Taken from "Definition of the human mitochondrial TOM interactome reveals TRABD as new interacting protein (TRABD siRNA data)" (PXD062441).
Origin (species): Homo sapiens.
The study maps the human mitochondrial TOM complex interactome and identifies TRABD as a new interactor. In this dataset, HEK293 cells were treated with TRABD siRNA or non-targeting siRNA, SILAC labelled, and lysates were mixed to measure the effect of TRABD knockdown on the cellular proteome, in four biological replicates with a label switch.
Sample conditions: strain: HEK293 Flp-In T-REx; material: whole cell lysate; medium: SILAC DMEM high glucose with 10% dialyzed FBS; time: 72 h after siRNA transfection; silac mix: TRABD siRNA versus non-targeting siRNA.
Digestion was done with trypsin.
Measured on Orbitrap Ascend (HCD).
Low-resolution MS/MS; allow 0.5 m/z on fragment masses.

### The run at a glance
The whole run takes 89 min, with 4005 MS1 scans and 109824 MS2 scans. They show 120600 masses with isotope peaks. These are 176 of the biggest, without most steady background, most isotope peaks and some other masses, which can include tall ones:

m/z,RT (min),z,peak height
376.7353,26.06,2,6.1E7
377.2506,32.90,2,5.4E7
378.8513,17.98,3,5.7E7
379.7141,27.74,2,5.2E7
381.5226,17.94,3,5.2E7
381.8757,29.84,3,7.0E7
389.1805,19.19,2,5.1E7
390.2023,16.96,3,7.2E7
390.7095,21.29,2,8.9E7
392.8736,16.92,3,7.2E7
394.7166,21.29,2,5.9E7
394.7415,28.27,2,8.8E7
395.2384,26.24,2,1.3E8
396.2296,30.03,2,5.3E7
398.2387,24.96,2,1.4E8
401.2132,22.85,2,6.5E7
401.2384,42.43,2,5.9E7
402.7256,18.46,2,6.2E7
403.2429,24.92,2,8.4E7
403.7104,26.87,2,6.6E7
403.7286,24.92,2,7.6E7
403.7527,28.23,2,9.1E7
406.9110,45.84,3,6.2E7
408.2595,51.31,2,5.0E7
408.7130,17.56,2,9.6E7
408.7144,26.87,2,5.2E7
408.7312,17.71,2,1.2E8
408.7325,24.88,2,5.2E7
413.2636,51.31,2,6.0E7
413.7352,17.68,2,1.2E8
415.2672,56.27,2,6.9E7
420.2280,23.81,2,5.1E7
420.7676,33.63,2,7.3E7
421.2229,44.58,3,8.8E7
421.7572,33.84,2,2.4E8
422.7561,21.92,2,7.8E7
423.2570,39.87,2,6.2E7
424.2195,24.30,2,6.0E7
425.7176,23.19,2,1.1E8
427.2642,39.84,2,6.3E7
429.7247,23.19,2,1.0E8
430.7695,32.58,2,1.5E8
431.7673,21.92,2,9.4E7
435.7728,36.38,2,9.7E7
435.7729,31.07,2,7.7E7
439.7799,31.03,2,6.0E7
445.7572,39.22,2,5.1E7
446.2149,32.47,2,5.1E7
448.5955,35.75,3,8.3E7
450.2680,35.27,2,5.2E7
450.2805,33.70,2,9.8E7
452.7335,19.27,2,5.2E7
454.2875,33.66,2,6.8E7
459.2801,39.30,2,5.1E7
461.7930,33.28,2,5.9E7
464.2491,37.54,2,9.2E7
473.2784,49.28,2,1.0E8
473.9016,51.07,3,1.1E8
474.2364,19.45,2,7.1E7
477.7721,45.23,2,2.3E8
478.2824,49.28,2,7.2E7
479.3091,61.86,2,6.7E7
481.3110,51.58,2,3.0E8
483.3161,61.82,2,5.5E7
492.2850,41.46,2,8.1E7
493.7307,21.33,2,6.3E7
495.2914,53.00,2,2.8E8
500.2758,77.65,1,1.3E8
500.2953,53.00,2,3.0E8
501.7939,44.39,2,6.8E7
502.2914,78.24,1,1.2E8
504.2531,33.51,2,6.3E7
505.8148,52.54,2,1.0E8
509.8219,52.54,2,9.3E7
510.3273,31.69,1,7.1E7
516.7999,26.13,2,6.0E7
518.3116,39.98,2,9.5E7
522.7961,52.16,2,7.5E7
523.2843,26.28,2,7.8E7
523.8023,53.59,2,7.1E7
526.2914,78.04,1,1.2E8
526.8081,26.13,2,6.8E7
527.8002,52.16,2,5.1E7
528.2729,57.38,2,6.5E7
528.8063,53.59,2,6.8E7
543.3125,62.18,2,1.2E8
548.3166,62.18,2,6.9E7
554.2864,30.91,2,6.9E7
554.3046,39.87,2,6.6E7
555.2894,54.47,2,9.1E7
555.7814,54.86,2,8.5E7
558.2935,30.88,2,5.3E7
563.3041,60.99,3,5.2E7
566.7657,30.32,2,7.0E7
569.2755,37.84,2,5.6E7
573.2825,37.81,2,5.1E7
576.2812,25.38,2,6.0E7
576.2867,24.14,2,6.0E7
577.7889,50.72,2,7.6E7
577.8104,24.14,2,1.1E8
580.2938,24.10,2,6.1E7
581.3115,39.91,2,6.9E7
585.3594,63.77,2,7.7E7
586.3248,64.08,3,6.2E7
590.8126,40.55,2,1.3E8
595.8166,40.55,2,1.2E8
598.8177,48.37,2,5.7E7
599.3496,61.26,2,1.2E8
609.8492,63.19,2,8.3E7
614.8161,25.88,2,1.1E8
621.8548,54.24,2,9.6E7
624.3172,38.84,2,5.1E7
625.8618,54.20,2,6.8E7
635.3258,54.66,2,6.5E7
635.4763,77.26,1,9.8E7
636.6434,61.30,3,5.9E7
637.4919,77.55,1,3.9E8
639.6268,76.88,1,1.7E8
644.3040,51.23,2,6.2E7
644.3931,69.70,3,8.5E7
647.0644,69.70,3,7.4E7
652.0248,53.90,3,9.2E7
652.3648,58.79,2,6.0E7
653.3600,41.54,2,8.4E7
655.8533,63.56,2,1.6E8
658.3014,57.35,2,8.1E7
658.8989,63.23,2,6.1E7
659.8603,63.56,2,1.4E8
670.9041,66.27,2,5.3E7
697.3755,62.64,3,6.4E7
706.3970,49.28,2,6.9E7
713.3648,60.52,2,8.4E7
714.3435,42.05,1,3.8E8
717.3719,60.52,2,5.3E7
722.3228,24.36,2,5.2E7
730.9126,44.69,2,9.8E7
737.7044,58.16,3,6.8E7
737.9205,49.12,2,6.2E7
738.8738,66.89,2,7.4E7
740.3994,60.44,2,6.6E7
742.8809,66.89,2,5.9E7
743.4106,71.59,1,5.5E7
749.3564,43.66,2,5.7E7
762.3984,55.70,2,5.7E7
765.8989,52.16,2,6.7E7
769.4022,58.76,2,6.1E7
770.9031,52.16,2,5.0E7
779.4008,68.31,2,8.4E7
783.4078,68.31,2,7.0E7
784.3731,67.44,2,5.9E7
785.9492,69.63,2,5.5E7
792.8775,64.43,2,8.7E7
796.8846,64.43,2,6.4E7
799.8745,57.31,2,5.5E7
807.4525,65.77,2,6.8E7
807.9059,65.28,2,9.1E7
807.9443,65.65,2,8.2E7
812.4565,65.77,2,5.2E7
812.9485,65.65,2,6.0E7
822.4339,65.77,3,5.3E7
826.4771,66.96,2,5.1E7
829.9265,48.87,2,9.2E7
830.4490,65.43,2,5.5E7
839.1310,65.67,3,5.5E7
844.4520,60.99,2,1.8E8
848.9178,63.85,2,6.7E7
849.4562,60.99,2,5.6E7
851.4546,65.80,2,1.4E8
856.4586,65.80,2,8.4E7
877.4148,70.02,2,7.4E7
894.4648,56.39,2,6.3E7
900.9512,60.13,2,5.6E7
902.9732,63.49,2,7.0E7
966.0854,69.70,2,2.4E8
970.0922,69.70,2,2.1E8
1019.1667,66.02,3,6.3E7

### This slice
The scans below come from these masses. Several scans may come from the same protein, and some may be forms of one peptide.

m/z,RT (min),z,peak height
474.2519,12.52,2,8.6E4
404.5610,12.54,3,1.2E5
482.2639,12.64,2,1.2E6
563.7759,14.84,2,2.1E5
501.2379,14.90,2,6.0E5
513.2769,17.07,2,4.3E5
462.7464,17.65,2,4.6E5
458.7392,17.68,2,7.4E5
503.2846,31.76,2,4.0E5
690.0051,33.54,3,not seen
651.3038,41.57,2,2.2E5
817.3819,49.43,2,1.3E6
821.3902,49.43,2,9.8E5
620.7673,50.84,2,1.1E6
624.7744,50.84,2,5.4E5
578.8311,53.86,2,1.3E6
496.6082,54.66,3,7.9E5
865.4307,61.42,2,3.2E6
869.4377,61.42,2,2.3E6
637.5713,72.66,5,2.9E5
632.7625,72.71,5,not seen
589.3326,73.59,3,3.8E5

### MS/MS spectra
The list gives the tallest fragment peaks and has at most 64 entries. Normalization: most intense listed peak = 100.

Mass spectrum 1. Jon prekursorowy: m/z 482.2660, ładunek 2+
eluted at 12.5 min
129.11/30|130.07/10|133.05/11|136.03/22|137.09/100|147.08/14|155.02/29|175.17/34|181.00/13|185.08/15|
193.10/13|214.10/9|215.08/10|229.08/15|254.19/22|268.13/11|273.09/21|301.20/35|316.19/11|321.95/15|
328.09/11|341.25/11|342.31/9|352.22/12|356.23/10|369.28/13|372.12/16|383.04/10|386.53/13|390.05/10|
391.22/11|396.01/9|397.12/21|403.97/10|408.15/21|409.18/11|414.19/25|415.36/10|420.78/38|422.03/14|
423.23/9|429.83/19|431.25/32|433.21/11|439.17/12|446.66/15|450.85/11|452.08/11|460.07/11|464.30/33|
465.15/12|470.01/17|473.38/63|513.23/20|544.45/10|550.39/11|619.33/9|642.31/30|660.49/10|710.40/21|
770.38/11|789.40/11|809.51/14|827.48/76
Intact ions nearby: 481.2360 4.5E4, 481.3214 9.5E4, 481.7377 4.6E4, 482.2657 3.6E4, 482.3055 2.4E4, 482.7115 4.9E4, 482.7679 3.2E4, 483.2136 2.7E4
ID: K[Label:13C(6)15N(2)]GQEVC[Carbamidomethyl]VK[Label:13C(6)15N(2)]
Est. probability: 0.99
Runners-up: -
Peak annotations: 137.09: y1-18, 827.48: y7, 473.38: prec-18^2+, 642.31: y5, 155.02: y1, 414.19: y3, 254.19: y2, 710.40: b6, 513.23: y4, 433.21: b4-18, 770.38: y6, 550.39: b5, 415.36: y3 iso1

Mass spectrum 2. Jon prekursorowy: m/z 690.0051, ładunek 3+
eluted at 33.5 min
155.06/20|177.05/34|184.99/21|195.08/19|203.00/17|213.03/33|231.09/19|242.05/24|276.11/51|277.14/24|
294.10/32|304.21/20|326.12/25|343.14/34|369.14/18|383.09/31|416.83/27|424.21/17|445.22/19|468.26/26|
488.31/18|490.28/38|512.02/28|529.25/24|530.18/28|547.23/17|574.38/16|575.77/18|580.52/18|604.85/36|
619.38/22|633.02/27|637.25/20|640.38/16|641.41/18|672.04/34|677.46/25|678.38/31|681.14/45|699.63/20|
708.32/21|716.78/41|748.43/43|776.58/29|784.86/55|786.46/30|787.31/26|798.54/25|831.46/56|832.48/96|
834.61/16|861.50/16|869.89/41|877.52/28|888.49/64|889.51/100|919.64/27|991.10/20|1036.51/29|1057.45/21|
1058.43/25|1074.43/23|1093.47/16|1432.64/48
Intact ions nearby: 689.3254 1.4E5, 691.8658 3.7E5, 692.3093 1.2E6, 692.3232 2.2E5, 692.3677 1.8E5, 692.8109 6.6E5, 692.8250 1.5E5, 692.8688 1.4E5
ID: ETVAVK[Label:13C(6)15N(2)]PTENNEEEFTSK[Label:13C(6)15N(2)]
Est. probability: 0.99
Runners-up: -
Peak annotations: 784.86: y13^2+, 1432.64: y12, 748.43: y6, 716.78: y12^2+, 869.89: y15^2+, 490.28: y4, 343.14: y3, 213.03: b2-18, 877.52: y7, 919.64: y16^2+, 326.12: y3-17, 242.05: y2, 619.38: y5, 155.06: y1, 231.09: b2, 580.52: y15^3+, 203.00: a2, 834.61: y14^2+ or b8

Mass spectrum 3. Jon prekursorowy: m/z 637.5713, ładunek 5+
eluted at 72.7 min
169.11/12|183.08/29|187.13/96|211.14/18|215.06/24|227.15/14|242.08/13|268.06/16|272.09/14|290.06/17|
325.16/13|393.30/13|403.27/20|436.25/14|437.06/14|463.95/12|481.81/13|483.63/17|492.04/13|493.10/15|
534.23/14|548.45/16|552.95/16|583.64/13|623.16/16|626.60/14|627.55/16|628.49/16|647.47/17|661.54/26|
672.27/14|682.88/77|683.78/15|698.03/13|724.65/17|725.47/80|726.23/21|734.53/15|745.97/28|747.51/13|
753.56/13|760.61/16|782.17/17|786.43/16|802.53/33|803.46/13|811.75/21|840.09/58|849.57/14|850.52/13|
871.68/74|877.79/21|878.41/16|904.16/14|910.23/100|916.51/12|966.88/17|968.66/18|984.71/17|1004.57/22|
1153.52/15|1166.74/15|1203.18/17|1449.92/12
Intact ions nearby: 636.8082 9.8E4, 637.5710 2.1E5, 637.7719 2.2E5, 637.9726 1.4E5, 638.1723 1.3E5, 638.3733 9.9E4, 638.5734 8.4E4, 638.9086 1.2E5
ID: TLAGLPLLVAYK[Label:13C(6)15N(2)]EDEIPVLK[Label:13C(6)15N(2)]DELIHELK[Label:13C(6)15N(2)]
Est. probability: 0.99
Runners-up: -
Peak annotations: 910.23: y23^3+, 187.13: a2, 725.47: y12^2+, 840.09: y21^3+, 802.53: y20^3+ or b15-18^2+, 745.97: y18^3+, 215.06: b2, 1004.57: y8, 811.75: b15^2+, 968.66: y16^2+, 647.47: y5, 782.17: y13^2+, 1203.18: y20^2+, 627.55: y10^2+, 760.61: y6, 1153.52: y19^2+, 534.23: y4, 904.16: y15^2+, 325.16: b4-18, 1449.92: y12 or y25^2+, 916.51: b17^2+

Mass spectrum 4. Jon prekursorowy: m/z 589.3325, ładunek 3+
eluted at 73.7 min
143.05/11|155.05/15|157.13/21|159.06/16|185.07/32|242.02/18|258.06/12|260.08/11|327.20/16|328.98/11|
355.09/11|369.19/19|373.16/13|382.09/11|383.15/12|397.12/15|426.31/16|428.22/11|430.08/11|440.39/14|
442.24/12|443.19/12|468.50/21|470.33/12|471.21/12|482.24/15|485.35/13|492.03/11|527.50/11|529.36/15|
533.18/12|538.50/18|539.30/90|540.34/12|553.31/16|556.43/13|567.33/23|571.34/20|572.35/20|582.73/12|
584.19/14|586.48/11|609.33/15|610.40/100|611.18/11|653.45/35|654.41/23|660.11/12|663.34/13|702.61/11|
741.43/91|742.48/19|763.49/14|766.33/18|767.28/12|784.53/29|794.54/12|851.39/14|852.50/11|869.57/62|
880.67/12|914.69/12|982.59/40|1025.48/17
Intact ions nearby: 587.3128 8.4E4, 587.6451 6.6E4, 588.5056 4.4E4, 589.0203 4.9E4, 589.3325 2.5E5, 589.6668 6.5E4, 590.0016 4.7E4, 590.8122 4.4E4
ID: IAEGVNSLLQMAGLLAR[Label:13C(6)15N(4)]
Est. probability: 0.99
Runners-up: -
Peak annotations: 610.40: y6, 741.43: y7, 539.30: y5, 869.57: y8, 982.59: y9, 185.07: y1 or b2, 157.13: a2, 369.19: y3, 742.48: y7 iso1, 1025.48: b10, 482.24: y4, 584.19: b6, 440.39: b9-18^2+, 470.33: b5, 442.24: a5, 540.34: y5 iso1, 492.03: y9^2+

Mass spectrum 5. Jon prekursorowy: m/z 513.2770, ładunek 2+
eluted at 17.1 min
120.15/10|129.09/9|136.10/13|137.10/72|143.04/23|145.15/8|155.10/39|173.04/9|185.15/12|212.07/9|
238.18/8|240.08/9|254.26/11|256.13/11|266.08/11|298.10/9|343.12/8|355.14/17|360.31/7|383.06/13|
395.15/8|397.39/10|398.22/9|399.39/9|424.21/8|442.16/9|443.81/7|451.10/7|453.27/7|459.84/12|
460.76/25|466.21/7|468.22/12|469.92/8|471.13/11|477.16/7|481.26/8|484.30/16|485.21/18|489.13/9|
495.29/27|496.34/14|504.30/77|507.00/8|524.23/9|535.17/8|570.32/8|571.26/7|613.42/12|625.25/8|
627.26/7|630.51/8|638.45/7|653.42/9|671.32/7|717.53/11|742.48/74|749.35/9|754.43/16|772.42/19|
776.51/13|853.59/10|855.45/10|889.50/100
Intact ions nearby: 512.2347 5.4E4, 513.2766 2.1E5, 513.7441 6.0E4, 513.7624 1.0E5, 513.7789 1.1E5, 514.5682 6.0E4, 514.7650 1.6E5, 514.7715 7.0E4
ID: K[Label:13C(6)15N(2)]FEEETVK[Label:13C(6)15N(2)]
Est. probability: 0.99
Runners-up: -
Peak annotations: 889.50: y7, 504.30: prec-18^2+, 742.48: y6, 137.10: y1-18, 155.10: y1, 772.42: b6, 484.30: y4, 754.43: b6-18, 613.42: y5, 254.26: y2, 120.15: F immonium, 653.42: b5-18, 524.23: b4-18, 395.15: b3-18, 671.32: b5, 466.21: y4-18

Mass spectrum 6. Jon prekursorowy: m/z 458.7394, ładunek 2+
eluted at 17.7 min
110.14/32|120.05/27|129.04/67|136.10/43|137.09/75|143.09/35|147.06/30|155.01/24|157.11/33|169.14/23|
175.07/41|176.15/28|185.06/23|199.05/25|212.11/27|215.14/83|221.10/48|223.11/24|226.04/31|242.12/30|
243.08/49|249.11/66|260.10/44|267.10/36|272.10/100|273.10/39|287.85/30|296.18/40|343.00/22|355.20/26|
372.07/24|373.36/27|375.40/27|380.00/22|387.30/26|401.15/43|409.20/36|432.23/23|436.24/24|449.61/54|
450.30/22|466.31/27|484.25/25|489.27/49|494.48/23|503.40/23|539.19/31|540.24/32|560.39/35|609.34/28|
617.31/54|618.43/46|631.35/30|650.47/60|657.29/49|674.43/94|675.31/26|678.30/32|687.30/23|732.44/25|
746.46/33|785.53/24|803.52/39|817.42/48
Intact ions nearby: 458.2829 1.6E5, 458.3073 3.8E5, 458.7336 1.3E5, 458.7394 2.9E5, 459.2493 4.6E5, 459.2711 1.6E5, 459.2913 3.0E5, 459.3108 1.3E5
ID: LENAGGDLK
Est. probability: 0.99
Runners-up: -
Peak annotations: 674.43: y7, 215.14: a2, 129.04: y1-18, 449.61: prec-18^2+, 657.29: b7, 243.08: b2, 489.27: y5, 260.10: y2, 803.52: y8, 560.39: y6, 242.12: y2-18, 147.06: y1, 375.40: y3, 675.31: y7 iso1, 432.23: y4

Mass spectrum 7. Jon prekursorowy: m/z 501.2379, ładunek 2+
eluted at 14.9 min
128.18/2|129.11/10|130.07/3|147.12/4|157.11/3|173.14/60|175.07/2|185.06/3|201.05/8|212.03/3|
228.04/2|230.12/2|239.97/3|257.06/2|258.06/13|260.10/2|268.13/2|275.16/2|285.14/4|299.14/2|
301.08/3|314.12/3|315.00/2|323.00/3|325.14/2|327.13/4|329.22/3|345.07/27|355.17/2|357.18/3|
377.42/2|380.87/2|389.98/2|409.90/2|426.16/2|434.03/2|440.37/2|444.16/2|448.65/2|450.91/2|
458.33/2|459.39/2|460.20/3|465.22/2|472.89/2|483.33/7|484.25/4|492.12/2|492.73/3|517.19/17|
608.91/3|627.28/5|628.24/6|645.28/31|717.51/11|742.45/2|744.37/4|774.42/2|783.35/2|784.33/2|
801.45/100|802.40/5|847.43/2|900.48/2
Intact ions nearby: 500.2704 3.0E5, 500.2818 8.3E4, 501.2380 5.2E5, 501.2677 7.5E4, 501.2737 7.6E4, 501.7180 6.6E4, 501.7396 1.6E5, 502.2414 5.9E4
ID: TVGVQGDC[Carbamidomethyl]R[Label:13C(6)15N(4)]
Est. probability: 0.99
Runners-up: -
Peak annotations: 801.45: y7, 173.14: a2, 645.28: y5, 345.07: y2, 517.19: y4, 258.06: b3, 201.05: b2, 628.24: y5-17, 627.28: y5-18, 802.40: y7 iso1, 327.13: y2-18, 744.37: y6, 185.06: y1, 329.22: a4, 357.18: b4, 460.20: y3, 784.33: y7-17, 900.48: y8

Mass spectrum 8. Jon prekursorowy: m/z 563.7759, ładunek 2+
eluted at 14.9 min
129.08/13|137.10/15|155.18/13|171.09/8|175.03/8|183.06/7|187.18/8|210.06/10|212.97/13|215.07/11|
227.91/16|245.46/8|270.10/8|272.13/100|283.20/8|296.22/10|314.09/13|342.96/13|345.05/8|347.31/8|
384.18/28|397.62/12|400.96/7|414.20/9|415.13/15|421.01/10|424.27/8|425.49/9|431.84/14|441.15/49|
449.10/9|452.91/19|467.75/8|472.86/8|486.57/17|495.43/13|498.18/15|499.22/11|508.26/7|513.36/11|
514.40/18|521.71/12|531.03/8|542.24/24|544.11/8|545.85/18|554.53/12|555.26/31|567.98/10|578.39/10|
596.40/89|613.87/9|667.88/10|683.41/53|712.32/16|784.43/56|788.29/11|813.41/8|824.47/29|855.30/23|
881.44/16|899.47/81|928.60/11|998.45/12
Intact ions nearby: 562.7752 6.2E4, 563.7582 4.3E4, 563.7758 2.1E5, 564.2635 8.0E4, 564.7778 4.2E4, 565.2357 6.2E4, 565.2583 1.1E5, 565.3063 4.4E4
ID: AGVDTSPDTQK[Label:13C(6)15N(2)]
Est. probability: 0.99
Runners-up: -
Peak annotations: 596.40: y5, 899.47: y8, 784.43: y7, 683.41: y6, 555.26: prec-18^2+, 384.18: y3, 881.44: y8-18, 137.10: y1-18, 155.18: y1, 129.08: b2, 998.45: y9, 283.20: y2

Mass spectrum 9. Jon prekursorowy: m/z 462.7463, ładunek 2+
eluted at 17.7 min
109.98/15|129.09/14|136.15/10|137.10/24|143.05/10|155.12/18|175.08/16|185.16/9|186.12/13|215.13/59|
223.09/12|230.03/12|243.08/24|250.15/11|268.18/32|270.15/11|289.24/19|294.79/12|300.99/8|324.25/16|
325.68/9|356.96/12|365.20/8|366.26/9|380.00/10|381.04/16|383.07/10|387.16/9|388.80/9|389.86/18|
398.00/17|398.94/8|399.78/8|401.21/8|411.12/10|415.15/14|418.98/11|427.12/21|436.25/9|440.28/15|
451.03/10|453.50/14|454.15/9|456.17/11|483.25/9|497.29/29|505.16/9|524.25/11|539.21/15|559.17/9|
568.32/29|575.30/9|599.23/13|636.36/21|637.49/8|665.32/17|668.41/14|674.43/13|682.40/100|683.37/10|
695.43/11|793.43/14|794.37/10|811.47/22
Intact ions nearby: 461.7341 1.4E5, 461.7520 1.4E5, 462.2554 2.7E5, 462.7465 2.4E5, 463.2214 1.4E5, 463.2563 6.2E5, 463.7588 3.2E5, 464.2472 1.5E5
Relative to scan 6, the neutral mass is about 8.01 Da heavier. Recurring here: that scan's b2. Shifted by that mass: that scan's y1 to 155.12, y2 to 268.18, y4 to 440.28, y5 to 497.29, y6 to 568.32.
ID: LENAGGDLK[Label:13C(6)15N(2)]
Est. probability: 0.99
Runners-up: -
Peak annotations: 682.40: y7, 215.13: a2, 268.18: y2, 568.32: y6, 497.29: y5, 243.08: b2, 137.10: y1-18, 811.47: y8, 155.12: y1, 665.32: y7-17, 440.28: y4, 793.43: y8-18, 524.25: b6-18, 683.37: y7 iso1, 366.26: y3-17, 365.20: y3-18

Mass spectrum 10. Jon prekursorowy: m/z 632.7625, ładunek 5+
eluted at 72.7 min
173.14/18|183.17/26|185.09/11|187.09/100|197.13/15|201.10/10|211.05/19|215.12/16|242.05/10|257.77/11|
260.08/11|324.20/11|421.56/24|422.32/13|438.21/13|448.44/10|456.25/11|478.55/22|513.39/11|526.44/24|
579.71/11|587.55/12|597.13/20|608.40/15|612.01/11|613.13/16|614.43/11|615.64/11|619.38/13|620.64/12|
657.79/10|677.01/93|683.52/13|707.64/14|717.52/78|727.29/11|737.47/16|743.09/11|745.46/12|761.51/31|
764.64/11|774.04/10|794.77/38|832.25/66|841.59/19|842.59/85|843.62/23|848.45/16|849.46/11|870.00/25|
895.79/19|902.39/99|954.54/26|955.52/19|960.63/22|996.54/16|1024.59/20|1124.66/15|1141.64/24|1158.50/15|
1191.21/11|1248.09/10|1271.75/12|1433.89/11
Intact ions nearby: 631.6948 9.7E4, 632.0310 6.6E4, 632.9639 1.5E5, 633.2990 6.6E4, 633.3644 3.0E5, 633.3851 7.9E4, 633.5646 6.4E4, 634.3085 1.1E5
Compared with scan 3, the neutral mass is about 24.04 Da lighter. Shared peaks include that scan's b2. Moved by the same mass, divided by the ion's charge: that scan's y19^2+ to 1141.64, y20^2+ to 1191.21, y21^3+ to 832.25, y23^3+ to 902.39.
ID: TLAGLPLLVAYKEDEIPVLKDELIHELK
Est. probability: 0.99
Runners-up: -
Peak annotations: 187.09: a2, 902.39: y23^3+, 717.52: y12^2+, 832.25: y21^3+, 794.77: y20^3+, 761.51: y19^3+ or b8-18, 870.00: y22^3+, 526.44: y4, 1141.64: y19^2+, 960.63: y16^2+, 1024.59: y17^2+, 996.54: y8, 215.12: b2, 1124.66: y9, 197.13: b2-18, 683.52: y17^3+, 619.38: y10^2+, 438.21: b5-18, 260.08: y2, 456.25: b5, 1433.89: y12, 743.09: b14^2+, 1191.21: y20^2+, 1248.09: y21^2+, 774.04: y13^2+

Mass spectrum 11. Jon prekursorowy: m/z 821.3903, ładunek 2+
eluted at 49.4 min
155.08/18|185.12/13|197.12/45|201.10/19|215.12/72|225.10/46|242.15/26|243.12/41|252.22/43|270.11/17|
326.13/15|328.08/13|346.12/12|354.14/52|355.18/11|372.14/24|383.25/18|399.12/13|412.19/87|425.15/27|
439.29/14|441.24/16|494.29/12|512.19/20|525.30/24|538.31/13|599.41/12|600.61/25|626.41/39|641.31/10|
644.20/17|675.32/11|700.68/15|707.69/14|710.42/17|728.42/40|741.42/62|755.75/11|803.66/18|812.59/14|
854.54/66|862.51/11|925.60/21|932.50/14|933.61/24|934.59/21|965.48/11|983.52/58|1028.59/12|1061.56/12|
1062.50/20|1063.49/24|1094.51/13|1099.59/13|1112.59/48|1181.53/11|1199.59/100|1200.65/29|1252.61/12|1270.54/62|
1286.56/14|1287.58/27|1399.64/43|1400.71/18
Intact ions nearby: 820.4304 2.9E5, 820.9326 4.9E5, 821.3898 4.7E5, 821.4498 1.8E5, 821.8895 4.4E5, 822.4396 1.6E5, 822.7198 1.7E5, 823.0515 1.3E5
ID: ELEASEELDTIC[Carbamidomethyl]PK[Label:13C(6)15N(2)]
Est. probability: 0.99
Runners-up: -
Peak annotations: 1199.59: y10, 412.19: y3, 215.12: a2, 854.54: y7, 1270.54: y11, 741.42: y6, 983.52: y8, 354.14: b3-18, 1112.59: y9, 225.10: b2-18, 252.22: y2, 1399.64: y12, 243.12: b2, 626.41: y5, 1200.65: y10 iso1, 425.15: b4-18, 600.61: y10^2+, 372.14: b3, 525.30: y4, 512.19: b5-18, 1400.71: y12 iso1, 155.08: y1, 812.59: prec-18^2+, 1094.51: y9-18, 1099.59: b10-18, 1252.61: y11-18, 1181.53: y10-18, 965.48: y8-18, 355.18: b3-18 iso1, 641.31: b6-18

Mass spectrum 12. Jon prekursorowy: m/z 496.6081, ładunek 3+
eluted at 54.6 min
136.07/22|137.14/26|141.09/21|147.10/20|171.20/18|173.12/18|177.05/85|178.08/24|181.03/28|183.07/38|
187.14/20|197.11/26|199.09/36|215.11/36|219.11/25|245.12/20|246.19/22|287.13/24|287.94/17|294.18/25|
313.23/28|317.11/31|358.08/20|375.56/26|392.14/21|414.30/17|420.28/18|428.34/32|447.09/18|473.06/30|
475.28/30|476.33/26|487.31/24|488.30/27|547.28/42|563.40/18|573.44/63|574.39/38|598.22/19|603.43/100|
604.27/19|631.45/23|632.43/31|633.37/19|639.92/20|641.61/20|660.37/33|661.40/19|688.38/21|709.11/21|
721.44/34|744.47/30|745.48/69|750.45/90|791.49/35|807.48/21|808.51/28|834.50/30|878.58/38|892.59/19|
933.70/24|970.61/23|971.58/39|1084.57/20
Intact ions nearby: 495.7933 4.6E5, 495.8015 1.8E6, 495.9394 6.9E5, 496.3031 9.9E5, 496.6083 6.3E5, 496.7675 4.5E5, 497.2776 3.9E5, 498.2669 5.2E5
ID: APIIC[Carbamidomethyl]VLGHVDTGK[Label:13C(6)15N(2)]
Est. probability: 0.99
Runners-up: -
Peak annotations: 547.28: y10^2+, 721.44: y7, 660.37: y12^2+, 428.34: y4, 834.50: y8, 313.23: y3, 137.14: y1-18, 933.70: y9, 141.09: a2, 709.11: y13^2+

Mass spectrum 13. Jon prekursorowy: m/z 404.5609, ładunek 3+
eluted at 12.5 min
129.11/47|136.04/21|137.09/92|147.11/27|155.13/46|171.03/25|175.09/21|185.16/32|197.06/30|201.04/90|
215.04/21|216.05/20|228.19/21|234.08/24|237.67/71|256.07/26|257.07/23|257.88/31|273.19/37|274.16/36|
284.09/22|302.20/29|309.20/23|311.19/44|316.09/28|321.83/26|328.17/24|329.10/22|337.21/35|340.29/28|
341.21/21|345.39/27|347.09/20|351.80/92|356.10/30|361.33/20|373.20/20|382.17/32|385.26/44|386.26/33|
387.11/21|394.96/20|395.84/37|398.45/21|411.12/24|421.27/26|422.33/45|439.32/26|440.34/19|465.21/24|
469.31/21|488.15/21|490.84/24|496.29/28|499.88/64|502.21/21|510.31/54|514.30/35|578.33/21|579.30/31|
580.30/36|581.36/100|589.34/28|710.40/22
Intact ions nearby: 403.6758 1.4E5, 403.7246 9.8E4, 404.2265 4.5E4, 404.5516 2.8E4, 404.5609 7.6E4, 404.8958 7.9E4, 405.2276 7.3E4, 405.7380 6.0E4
ID: HK[Label:13C(6)15N(2)]EVEAAQGVK[Label:13C(6)15N(2)]
Est. probability: 0.99
Runners-up: -
Peak annotations: 581.36: y6, 137.09: y1-18, 351.80: b6^2+, 510.31: y5, 155.13: y1, 311.19: y3, 356.10: y7^2+, 316.09: b5^2+, 421.27: y4-18, 439.32: y4, 710.40: y7, 502.21: b4

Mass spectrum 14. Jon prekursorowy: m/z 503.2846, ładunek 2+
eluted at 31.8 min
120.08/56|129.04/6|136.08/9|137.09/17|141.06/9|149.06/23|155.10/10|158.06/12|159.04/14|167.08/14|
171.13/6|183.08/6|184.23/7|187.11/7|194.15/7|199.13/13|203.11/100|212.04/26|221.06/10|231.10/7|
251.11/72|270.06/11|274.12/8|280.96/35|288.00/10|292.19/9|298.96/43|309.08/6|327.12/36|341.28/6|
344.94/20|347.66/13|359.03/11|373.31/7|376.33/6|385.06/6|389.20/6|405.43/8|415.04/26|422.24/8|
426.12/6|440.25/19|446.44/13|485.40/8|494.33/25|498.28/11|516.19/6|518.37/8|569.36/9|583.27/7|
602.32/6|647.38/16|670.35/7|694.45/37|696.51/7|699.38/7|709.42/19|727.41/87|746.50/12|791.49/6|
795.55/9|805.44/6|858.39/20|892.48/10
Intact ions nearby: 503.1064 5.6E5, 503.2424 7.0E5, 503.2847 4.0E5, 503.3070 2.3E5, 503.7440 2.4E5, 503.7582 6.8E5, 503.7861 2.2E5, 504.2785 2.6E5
ID: QMVEILHK[Label:13C(6)15N(2)]
Est. probability: 0.80
Runners-up: -
Peak annotations: 494.33: prec-18^2+, 137.09: y1-18, 647.38: y5, 746.50: y6, 359.03: b3, 155.10: y1, 292.19: y2, 405.43: y3, 518.37: y4, 274.12: y2-18, 583.27: b5-18, 696.51: b6-18, 341.28: b3-18

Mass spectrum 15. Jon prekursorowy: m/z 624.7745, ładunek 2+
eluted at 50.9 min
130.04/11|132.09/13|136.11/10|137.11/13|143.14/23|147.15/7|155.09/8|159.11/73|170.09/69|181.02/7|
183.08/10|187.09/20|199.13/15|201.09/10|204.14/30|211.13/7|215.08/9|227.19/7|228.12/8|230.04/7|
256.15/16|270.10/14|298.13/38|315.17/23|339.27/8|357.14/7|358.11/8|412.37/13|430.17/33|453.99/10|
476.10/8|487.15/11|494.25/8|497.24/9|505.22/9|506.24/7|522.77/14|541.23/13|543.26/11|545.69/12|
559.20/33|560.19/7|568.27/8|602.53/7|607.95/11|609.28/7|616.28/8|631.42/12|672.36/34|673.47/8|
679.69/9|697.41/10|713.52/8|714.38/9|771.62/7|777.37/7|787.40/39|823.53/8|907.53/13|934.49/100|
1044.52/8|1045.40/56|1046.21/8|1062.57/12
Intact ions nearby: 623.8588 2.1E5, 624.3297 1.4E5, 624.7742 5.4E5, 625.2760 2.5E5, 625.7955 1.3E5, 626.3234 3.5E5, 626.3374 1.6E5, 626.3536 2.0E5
ID: WQFDIEC[Carbamidomethyl]DK[Label:13C(6)15N(2)]
Est. probability: 0.99
Runners-up: -
Peak annotations: 934.49: y7, 787.40: y6, 298.13: b2-17, 672.36: y5, 559.20: y4, 430.17: y3, 315.17: b2, 270.10: y2, 137.11: y1-18, 541.23: y4-18, 1062.57: y8, 1044.52: y8-18, 155.09: y1

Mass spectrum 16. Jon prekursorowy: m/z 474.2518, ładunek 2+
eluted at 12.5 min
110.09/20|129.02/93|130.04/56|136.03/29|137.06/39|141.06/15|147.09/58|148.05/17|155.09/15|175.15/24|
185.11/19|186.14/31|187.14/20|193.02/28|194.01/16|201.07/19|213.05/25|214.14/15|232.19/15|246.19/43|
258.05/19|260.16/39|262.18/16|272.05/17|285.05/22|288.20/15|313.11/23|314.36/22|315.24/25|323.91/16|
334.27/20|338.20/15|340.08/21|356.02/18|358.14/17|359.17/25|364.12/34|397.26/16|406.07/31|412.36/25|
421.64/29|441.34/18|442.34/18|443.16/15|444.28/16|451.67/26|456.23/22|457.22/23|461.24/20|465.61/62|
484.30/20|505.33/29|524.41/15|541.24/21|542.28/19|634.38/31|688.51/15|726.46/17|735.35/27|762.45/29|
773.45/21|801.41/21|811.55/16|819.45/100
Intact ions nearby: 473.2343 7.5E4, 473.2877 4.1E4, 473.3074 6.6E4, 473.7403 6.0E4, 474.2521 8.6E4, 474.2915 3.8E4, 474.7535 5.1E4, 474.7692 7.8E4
ID: KGQEVC[Carbamidomethyl]VK
Est. probability: 0.99
Runners-up: -
Peak annotations: 819.45: y7, 465.61: prec-18^2+, 147.09: y1, 246.19: y2, 406.07: y3, 186.14: b2, 634.38: y5, 762.45: y6, 505.33: y4, 801.41: b7, 524.41: b5-18

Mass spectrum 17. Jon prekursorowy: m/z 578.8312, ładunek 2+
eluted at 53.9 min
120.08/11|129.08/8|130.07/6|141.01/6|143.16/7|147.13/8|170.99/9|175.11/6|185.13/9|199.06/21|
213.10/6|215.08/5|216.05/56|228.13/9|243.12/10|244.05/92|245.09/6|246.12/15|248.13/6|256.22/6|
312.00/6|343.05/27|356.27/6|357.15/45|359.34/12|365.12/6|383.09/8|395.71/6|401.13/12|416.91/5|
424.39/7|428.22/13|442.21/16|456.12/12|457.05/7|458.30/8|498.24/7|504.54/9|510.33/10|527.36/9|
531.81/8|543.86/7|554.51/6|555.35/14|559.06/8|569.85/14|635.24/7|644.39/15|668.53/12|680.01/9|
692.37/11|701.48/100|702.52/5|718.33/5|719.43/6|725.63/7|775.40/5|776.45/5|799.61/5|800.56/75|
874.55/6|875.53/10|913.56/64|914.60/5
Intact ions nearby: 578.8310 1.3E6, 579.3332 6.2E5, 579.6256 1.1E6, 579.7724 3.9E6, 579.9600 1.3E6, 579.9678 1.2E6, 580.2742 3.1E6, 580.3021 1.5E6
ID: [Carbamidomethyl]-GELVGGLDIVK
Est. probability: 0.70
Runners-up: -
Peak annotations: 701.48: y7, 244.05: b2, 800.56: y8, 913.56: y9, 216.05: a2, 357.15: b3, 644.39: y6, 246.12: y2, 569.85: prec-18^2+, 428.22: a4, 456.12: b4, 359.34: y3, 401.13: y8^2+, 228.13: y2-18, 129.08: y1-18, 147.13: y1, 702.52: y7 iso1, 914.60: y9 iso1

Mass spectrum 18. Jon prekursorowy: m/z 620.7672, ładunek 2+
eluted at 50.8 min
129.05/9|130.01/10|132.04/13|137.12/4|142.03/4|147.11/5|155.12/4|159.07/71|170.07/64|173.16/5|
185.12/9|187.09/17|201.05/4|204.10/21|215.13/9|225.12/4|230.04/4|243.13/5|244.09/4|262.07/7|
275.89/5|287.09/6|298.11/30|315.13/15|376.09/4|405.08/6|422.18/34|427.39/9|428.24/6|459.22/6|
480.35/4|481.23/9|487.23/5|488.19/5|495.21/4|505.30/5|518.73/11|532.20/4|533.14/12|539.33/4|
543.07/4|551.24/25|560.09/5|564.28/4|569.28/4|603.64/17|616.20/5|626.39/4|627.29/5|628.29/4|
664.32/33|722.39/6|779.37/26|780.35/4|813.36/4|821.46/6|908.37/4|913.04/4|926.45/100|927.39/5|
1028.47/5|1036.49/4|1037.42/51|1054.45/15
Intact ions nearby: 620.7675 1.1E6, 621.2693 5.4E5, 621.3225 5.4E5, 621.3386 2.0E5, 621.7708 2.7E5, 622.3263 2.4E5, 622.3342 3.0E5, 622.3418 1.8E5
Compared with scan 15, the neutral mass is about 8.01 Da lighter. Shared peaks include scan 15's b2. Moved by the same mass: that scan's y1 to 147.11, y2 to 262.07, y3 to 422.18, y4 to 551.24, y5 to 664.32.
ID: WQFDIEC[Carbamidomethyl]DK
Est. probability: 0.99
Runners-up: -
Peak annotations: 926.45: y7, 1037.42: y8-17, 422.18: y3, 664.32: y5, 298.11: b2-17, 779.37: y6, 551.24: y4, 1054.45: y8, 315.13: b2, 533.14: y4-18, 518.73: y8-18^2+, 130.01: y1-17, 129.05: y1-18, 262.07: y2, 405.08: y3-17, 287.09: a2, 927.39: y7 iso1, 147.11: y1, 1036.49: y8-18, 908.37: y7-18, 780.35: y6 iso1

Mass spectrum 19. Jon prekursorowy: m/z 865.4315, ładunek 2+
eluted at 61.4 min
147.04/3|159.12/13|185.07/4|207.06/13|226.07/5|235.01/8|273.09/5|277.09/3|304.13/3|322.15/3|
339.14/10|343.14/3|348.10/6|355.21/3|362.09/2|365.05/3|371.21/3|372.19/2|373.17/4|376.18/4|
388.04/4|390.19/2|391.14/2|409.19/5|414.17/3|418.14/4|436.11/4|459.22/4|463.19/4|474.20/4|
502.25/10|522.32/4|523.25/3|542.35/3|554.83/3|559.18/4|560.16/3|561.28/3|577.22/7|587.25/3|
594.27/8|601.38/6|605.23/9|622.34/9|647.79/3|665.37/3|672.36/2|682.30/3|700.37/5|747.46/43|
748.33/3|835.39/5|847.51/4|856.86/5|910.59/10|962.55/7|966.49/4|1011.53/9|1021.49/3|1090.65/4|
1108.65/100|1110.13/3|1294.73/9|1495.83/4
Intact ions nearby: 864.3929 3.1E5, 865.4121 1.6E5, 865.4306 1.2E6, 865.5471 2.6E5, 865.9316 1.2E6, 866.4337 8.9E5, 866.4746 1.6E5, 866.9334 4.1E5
ID: AYSNWPTYPQLYVK
Est. probability: 0.99
Runners-up: -
Peak annotations: 1108.65: y9, 747.46: y6, 159.12: W immonium, 207.06: a2, 910.59: y7, 1294.73: y10, 1011.53: y8, 622.34: b5, 605.23: b5-17, 594.27: a5, 235.01: b2, 409.19: y3, 418.14: b4-18, 1495.83: y12, 1090.65: y9-18, 436.11: b4, 522.32: y4, 966.49: b8-17, 304.13: b3-18, 748.33: y6 iso1, 554.83: y9^2+, 147.04: y1, 322.15: b3

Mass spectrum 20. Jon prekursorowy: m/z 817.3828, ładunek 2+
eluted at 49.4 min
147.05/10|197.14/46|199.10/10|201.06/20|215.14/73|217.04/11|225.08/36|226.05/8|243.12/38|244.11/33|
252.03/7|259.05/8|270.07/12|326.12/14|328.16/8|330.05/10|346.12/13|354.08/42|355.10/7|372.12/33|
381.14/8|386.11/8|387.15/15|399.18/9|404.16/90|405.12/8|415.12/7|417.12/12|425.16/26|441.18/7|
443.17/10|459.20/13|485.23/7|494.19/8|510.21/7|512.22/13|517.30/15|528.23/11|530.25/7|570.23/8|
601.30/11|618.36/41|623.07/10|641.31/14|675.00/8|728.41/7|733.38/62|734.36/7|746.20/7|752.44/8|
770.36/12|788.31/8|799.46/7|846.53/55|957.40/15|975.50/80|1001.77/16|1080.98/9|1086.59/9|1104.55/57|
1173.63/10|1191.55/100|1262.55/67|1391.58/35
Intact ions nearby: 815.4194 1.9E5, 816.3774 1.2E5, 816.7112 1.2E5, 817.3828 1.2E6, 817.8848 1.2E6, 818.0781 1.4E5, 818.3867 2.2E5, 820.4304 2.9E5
Compared with scan 11, the neutral mass is about 8.02 Da lighter. Recurring here: scan 11's b2 and b3. Shifted by that mass: scan 11's y1 to 147.05, y3 to 404.16, y4 to 517.30, y5 to 618.36, y6 to 733.38.
ID: ELEASEELDTIC[Carbamidomethyl]PK
Est. probability: 0.99
Runners-up: -
Peak annotations: 1191.55: y10, 404.16: y3, 975.50: y8, 215.14: a2, 1262.55: y11, 733.38: y6, 1104.55: y9, 846.53: y7, 354.08: b3-18, 618.36: y5, 243.12: b2, 225.08: b2-18, 1391.58: y12, 372.12: b3, 425.16: b4-18, 517.30: y4, 387.15: y3-17, 957.40: y8-18, 641.31: b6-18, 512.22: b5-18, 770.36: b7-18, 601.30: y5-17, 443.17: b4, 1173.63: y10-18, 147.05: y1, 1086.59: y9-18, 386.11: y3-18, 405.12: y3 iso1, 788.31: b7, 734.36: y6 iso1, 530.25: b5, 415.12: a4

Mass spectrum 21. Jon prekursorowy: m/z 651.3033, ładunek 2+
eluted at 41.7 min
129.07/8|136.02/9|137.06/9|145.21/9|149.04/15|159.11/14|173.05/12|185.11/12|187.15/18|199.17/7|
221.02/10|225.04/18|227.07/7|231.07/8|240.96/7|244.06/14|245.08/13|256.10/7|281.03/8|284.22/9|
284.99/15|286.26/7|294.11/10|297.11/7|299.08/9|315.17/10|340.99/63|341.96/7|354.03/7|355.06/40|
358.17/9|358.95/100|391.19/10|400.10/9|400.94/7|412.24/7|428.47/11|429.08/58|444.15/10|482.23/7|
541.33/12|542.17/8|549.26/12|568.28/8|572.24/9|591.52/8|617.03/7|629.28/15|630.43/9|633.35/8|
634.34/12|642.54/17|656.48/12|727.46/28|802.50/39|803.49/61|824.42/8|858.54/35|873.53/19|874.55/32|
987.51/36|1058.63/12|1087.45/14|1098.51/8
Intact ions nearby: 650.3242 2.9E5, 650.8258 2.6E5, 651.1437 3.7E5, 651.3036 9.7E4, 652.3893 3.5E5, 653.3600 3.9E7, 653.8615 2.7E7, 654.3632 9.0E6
ID: DAQEMADSLGVR[Label:13C(6)15N(4)]
Est. probability: 0.99
Runners-up: -
Peak annotations: 340.99: y3, 987.51: y9, 858.54: y8, 727.46: y7, 187.15: b2, 642.54: prec-18^2+, 629.28: b6-17, 159.11: a2, 656.48: y6, 541.33: y5, 185.11: y1, 315.17: b3, 444.15: b4, 284.22: y2, 1098.51: y10-17, 297.11: b3-18

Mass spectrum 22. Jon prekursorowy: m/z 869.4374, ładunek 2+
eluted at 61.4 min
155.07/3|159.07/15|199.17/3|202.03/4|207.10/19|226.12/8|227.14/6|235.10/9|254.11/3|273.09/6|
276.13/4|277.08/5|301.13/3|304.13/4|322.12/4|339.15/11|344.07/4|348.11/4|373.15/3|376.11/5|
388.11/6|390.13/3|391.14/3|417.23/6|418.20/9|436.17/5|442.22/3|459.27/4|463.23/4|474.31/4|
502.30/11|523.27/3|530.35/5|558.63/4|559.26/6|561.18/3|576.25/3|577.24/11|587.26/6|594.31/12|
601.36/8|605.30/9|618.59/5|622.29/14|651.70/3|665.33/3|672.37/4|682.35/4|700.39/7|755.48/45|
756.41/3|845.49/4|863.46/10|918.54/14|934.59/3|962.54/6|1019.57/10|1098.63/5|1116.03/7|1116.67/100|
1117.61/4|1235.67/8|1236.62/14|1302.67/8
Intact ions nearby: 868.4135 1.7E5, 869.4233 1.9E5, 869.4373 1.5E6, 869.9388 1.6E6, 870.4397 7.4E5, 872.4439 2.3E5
Relative to scan 19, this peptide measures about 8.01 Da heavier. Recurring here: scan 19's b2, b3, b4 and b5. Shifted by that mass: that scan's y1 to 155.07, y3 to 417.23, y4 to 530.35, y6 to 755.48, y7 to 918.54.
ID: AYSNWPTYPQLYVK[Label:13C(6)15N(2)]
Est. probability: 0.99
Runners-up: -
Peak annotations: 1116.67: y9, 755.48: y6, 207.10: a2, 159.07: W immonium, 918.54: y7, 622.29: b5, 594.31: a5, 1019.57: y8, 605.30: b5-17, 418.20: b4-18, 235.10: b2, 1302.67: y10, 417.23: y3, 530.35: y4, 436.17: b4, 1098.63: y9-18, 322.12: b3, 1117.61: y9 iso1, 304.13: b3-18, 756.41: y6 iso1, 155.07: y1, 254.11: y2

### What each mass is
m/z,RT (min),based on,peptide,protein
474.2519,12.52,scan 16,KGQEVC[Carbamidomethyl]VK,EIF5B
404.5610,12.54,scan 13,HK[Label:13C(6)15N(2)]EVEAAQGVK[Label:13C(6)15N(2)],EIF5B
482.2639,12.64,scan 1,K[Label:13C(6)15N(2)]GQEVC[Carbamidomethyl]VK[Label:13C(6)15N(2)],EIF5B
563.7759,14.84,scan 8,AGVDTSPDTQK[Label:13C(6)15N(2)],TXNRD2
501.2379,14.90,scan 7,TVGVQGDC[Carbamidomethyl]R[Label:13C(6)15N(4)],GMPS
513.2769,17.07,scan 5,K[Label:13C(6)15N(2)]FEEETVK[Label:13C(6)15N(2)],EIF5B
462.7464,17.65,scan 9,LENAGGDLK[Label:13C(6)15N(2)],GMPS
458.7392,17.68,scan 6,LENAGGDLK,GMPS
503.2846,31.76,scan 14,QMVEILHK[Label:13C(6)15N(2)] (uncertain),"GLRX3, if the peptide is right"
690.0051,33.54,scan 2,ETVAVK[Label:13C(6)15N(2)]PTENNEEEFTSK[Label:13C(6)15N(2)],EIF5B
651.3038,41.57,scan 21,DAQEMADSLGVR[Label:13C(6)15N(4)],EIF5B
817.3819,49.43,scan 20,ELEASEELDTIC[Carbamidomethyl]PK,GLRX3
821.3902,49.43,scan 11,ELEASEELDTIC[Carbamidomethyl]PK[Label:13C(6)15N(2)],GLRX3
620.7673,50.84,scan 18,WQFDIEC[Carbamidomethyl]DK,MAD2L1
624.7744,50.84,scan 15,WQFDIEC[Carbamidomethyl]DK[Label:13C(6)15N(2)],MAD2L1
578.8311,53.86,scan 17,[Carbamidomethyl]-GELVGGLDIVK (uncertain),"GLRX3, if the peptide is right"
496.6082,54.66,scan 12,APIIC[Carbamidomethyl]VLGHVDTGK[Label:13C(6)15N(2)],EIF5B
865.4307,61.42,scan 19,AYSNWPTYPQLYVK,GLRX3
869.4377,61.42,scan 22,AYSNWPTYPQLYVK[Label:13C(6)15N(2)],GLRX3
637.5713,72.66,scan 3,TLAGLPLLVAYK[Label:13C(6)15N(2)]EDEIPVLK[Label:13C(6)15N(2)]DELIHELK[Label:13C(6)15N(2)],EIF5B
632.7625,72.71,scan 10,TLAGLPLLVAYKEDEIPVLKDELIHELK,EIF5B
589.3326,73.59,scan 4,IAEGVNSLLQMAGLLAR[Label:13C(6)15N(4)],RFC2

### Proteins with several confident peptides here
- Scans 1, 2, 3, 5, 10, 12, 13, 16 and 21: 7 peptides of Eukaryotic translation initiation factor 5B (EIF5B, O60841). These scans cover residues 77-94, 275-282, 631-644, 922-932, 941-968, 1044-1055 and 1153-1160 of its 1220 residues.
- Scans 6, 7 and 9: 2 peptides of GMP synthase [glutamine-hydrolyzing] (GMPS, P49915). These scans cover residues 10-18 and 516-524 of its 693 residues.
- Scans 11, 19, 20 and 22: 2 peptides of Glutaredoxin-3 (GLRX3, O76003). These scans cover residues 218-231 and 295-308 of its 335 residues. Scans 14 and 17 may belong here too.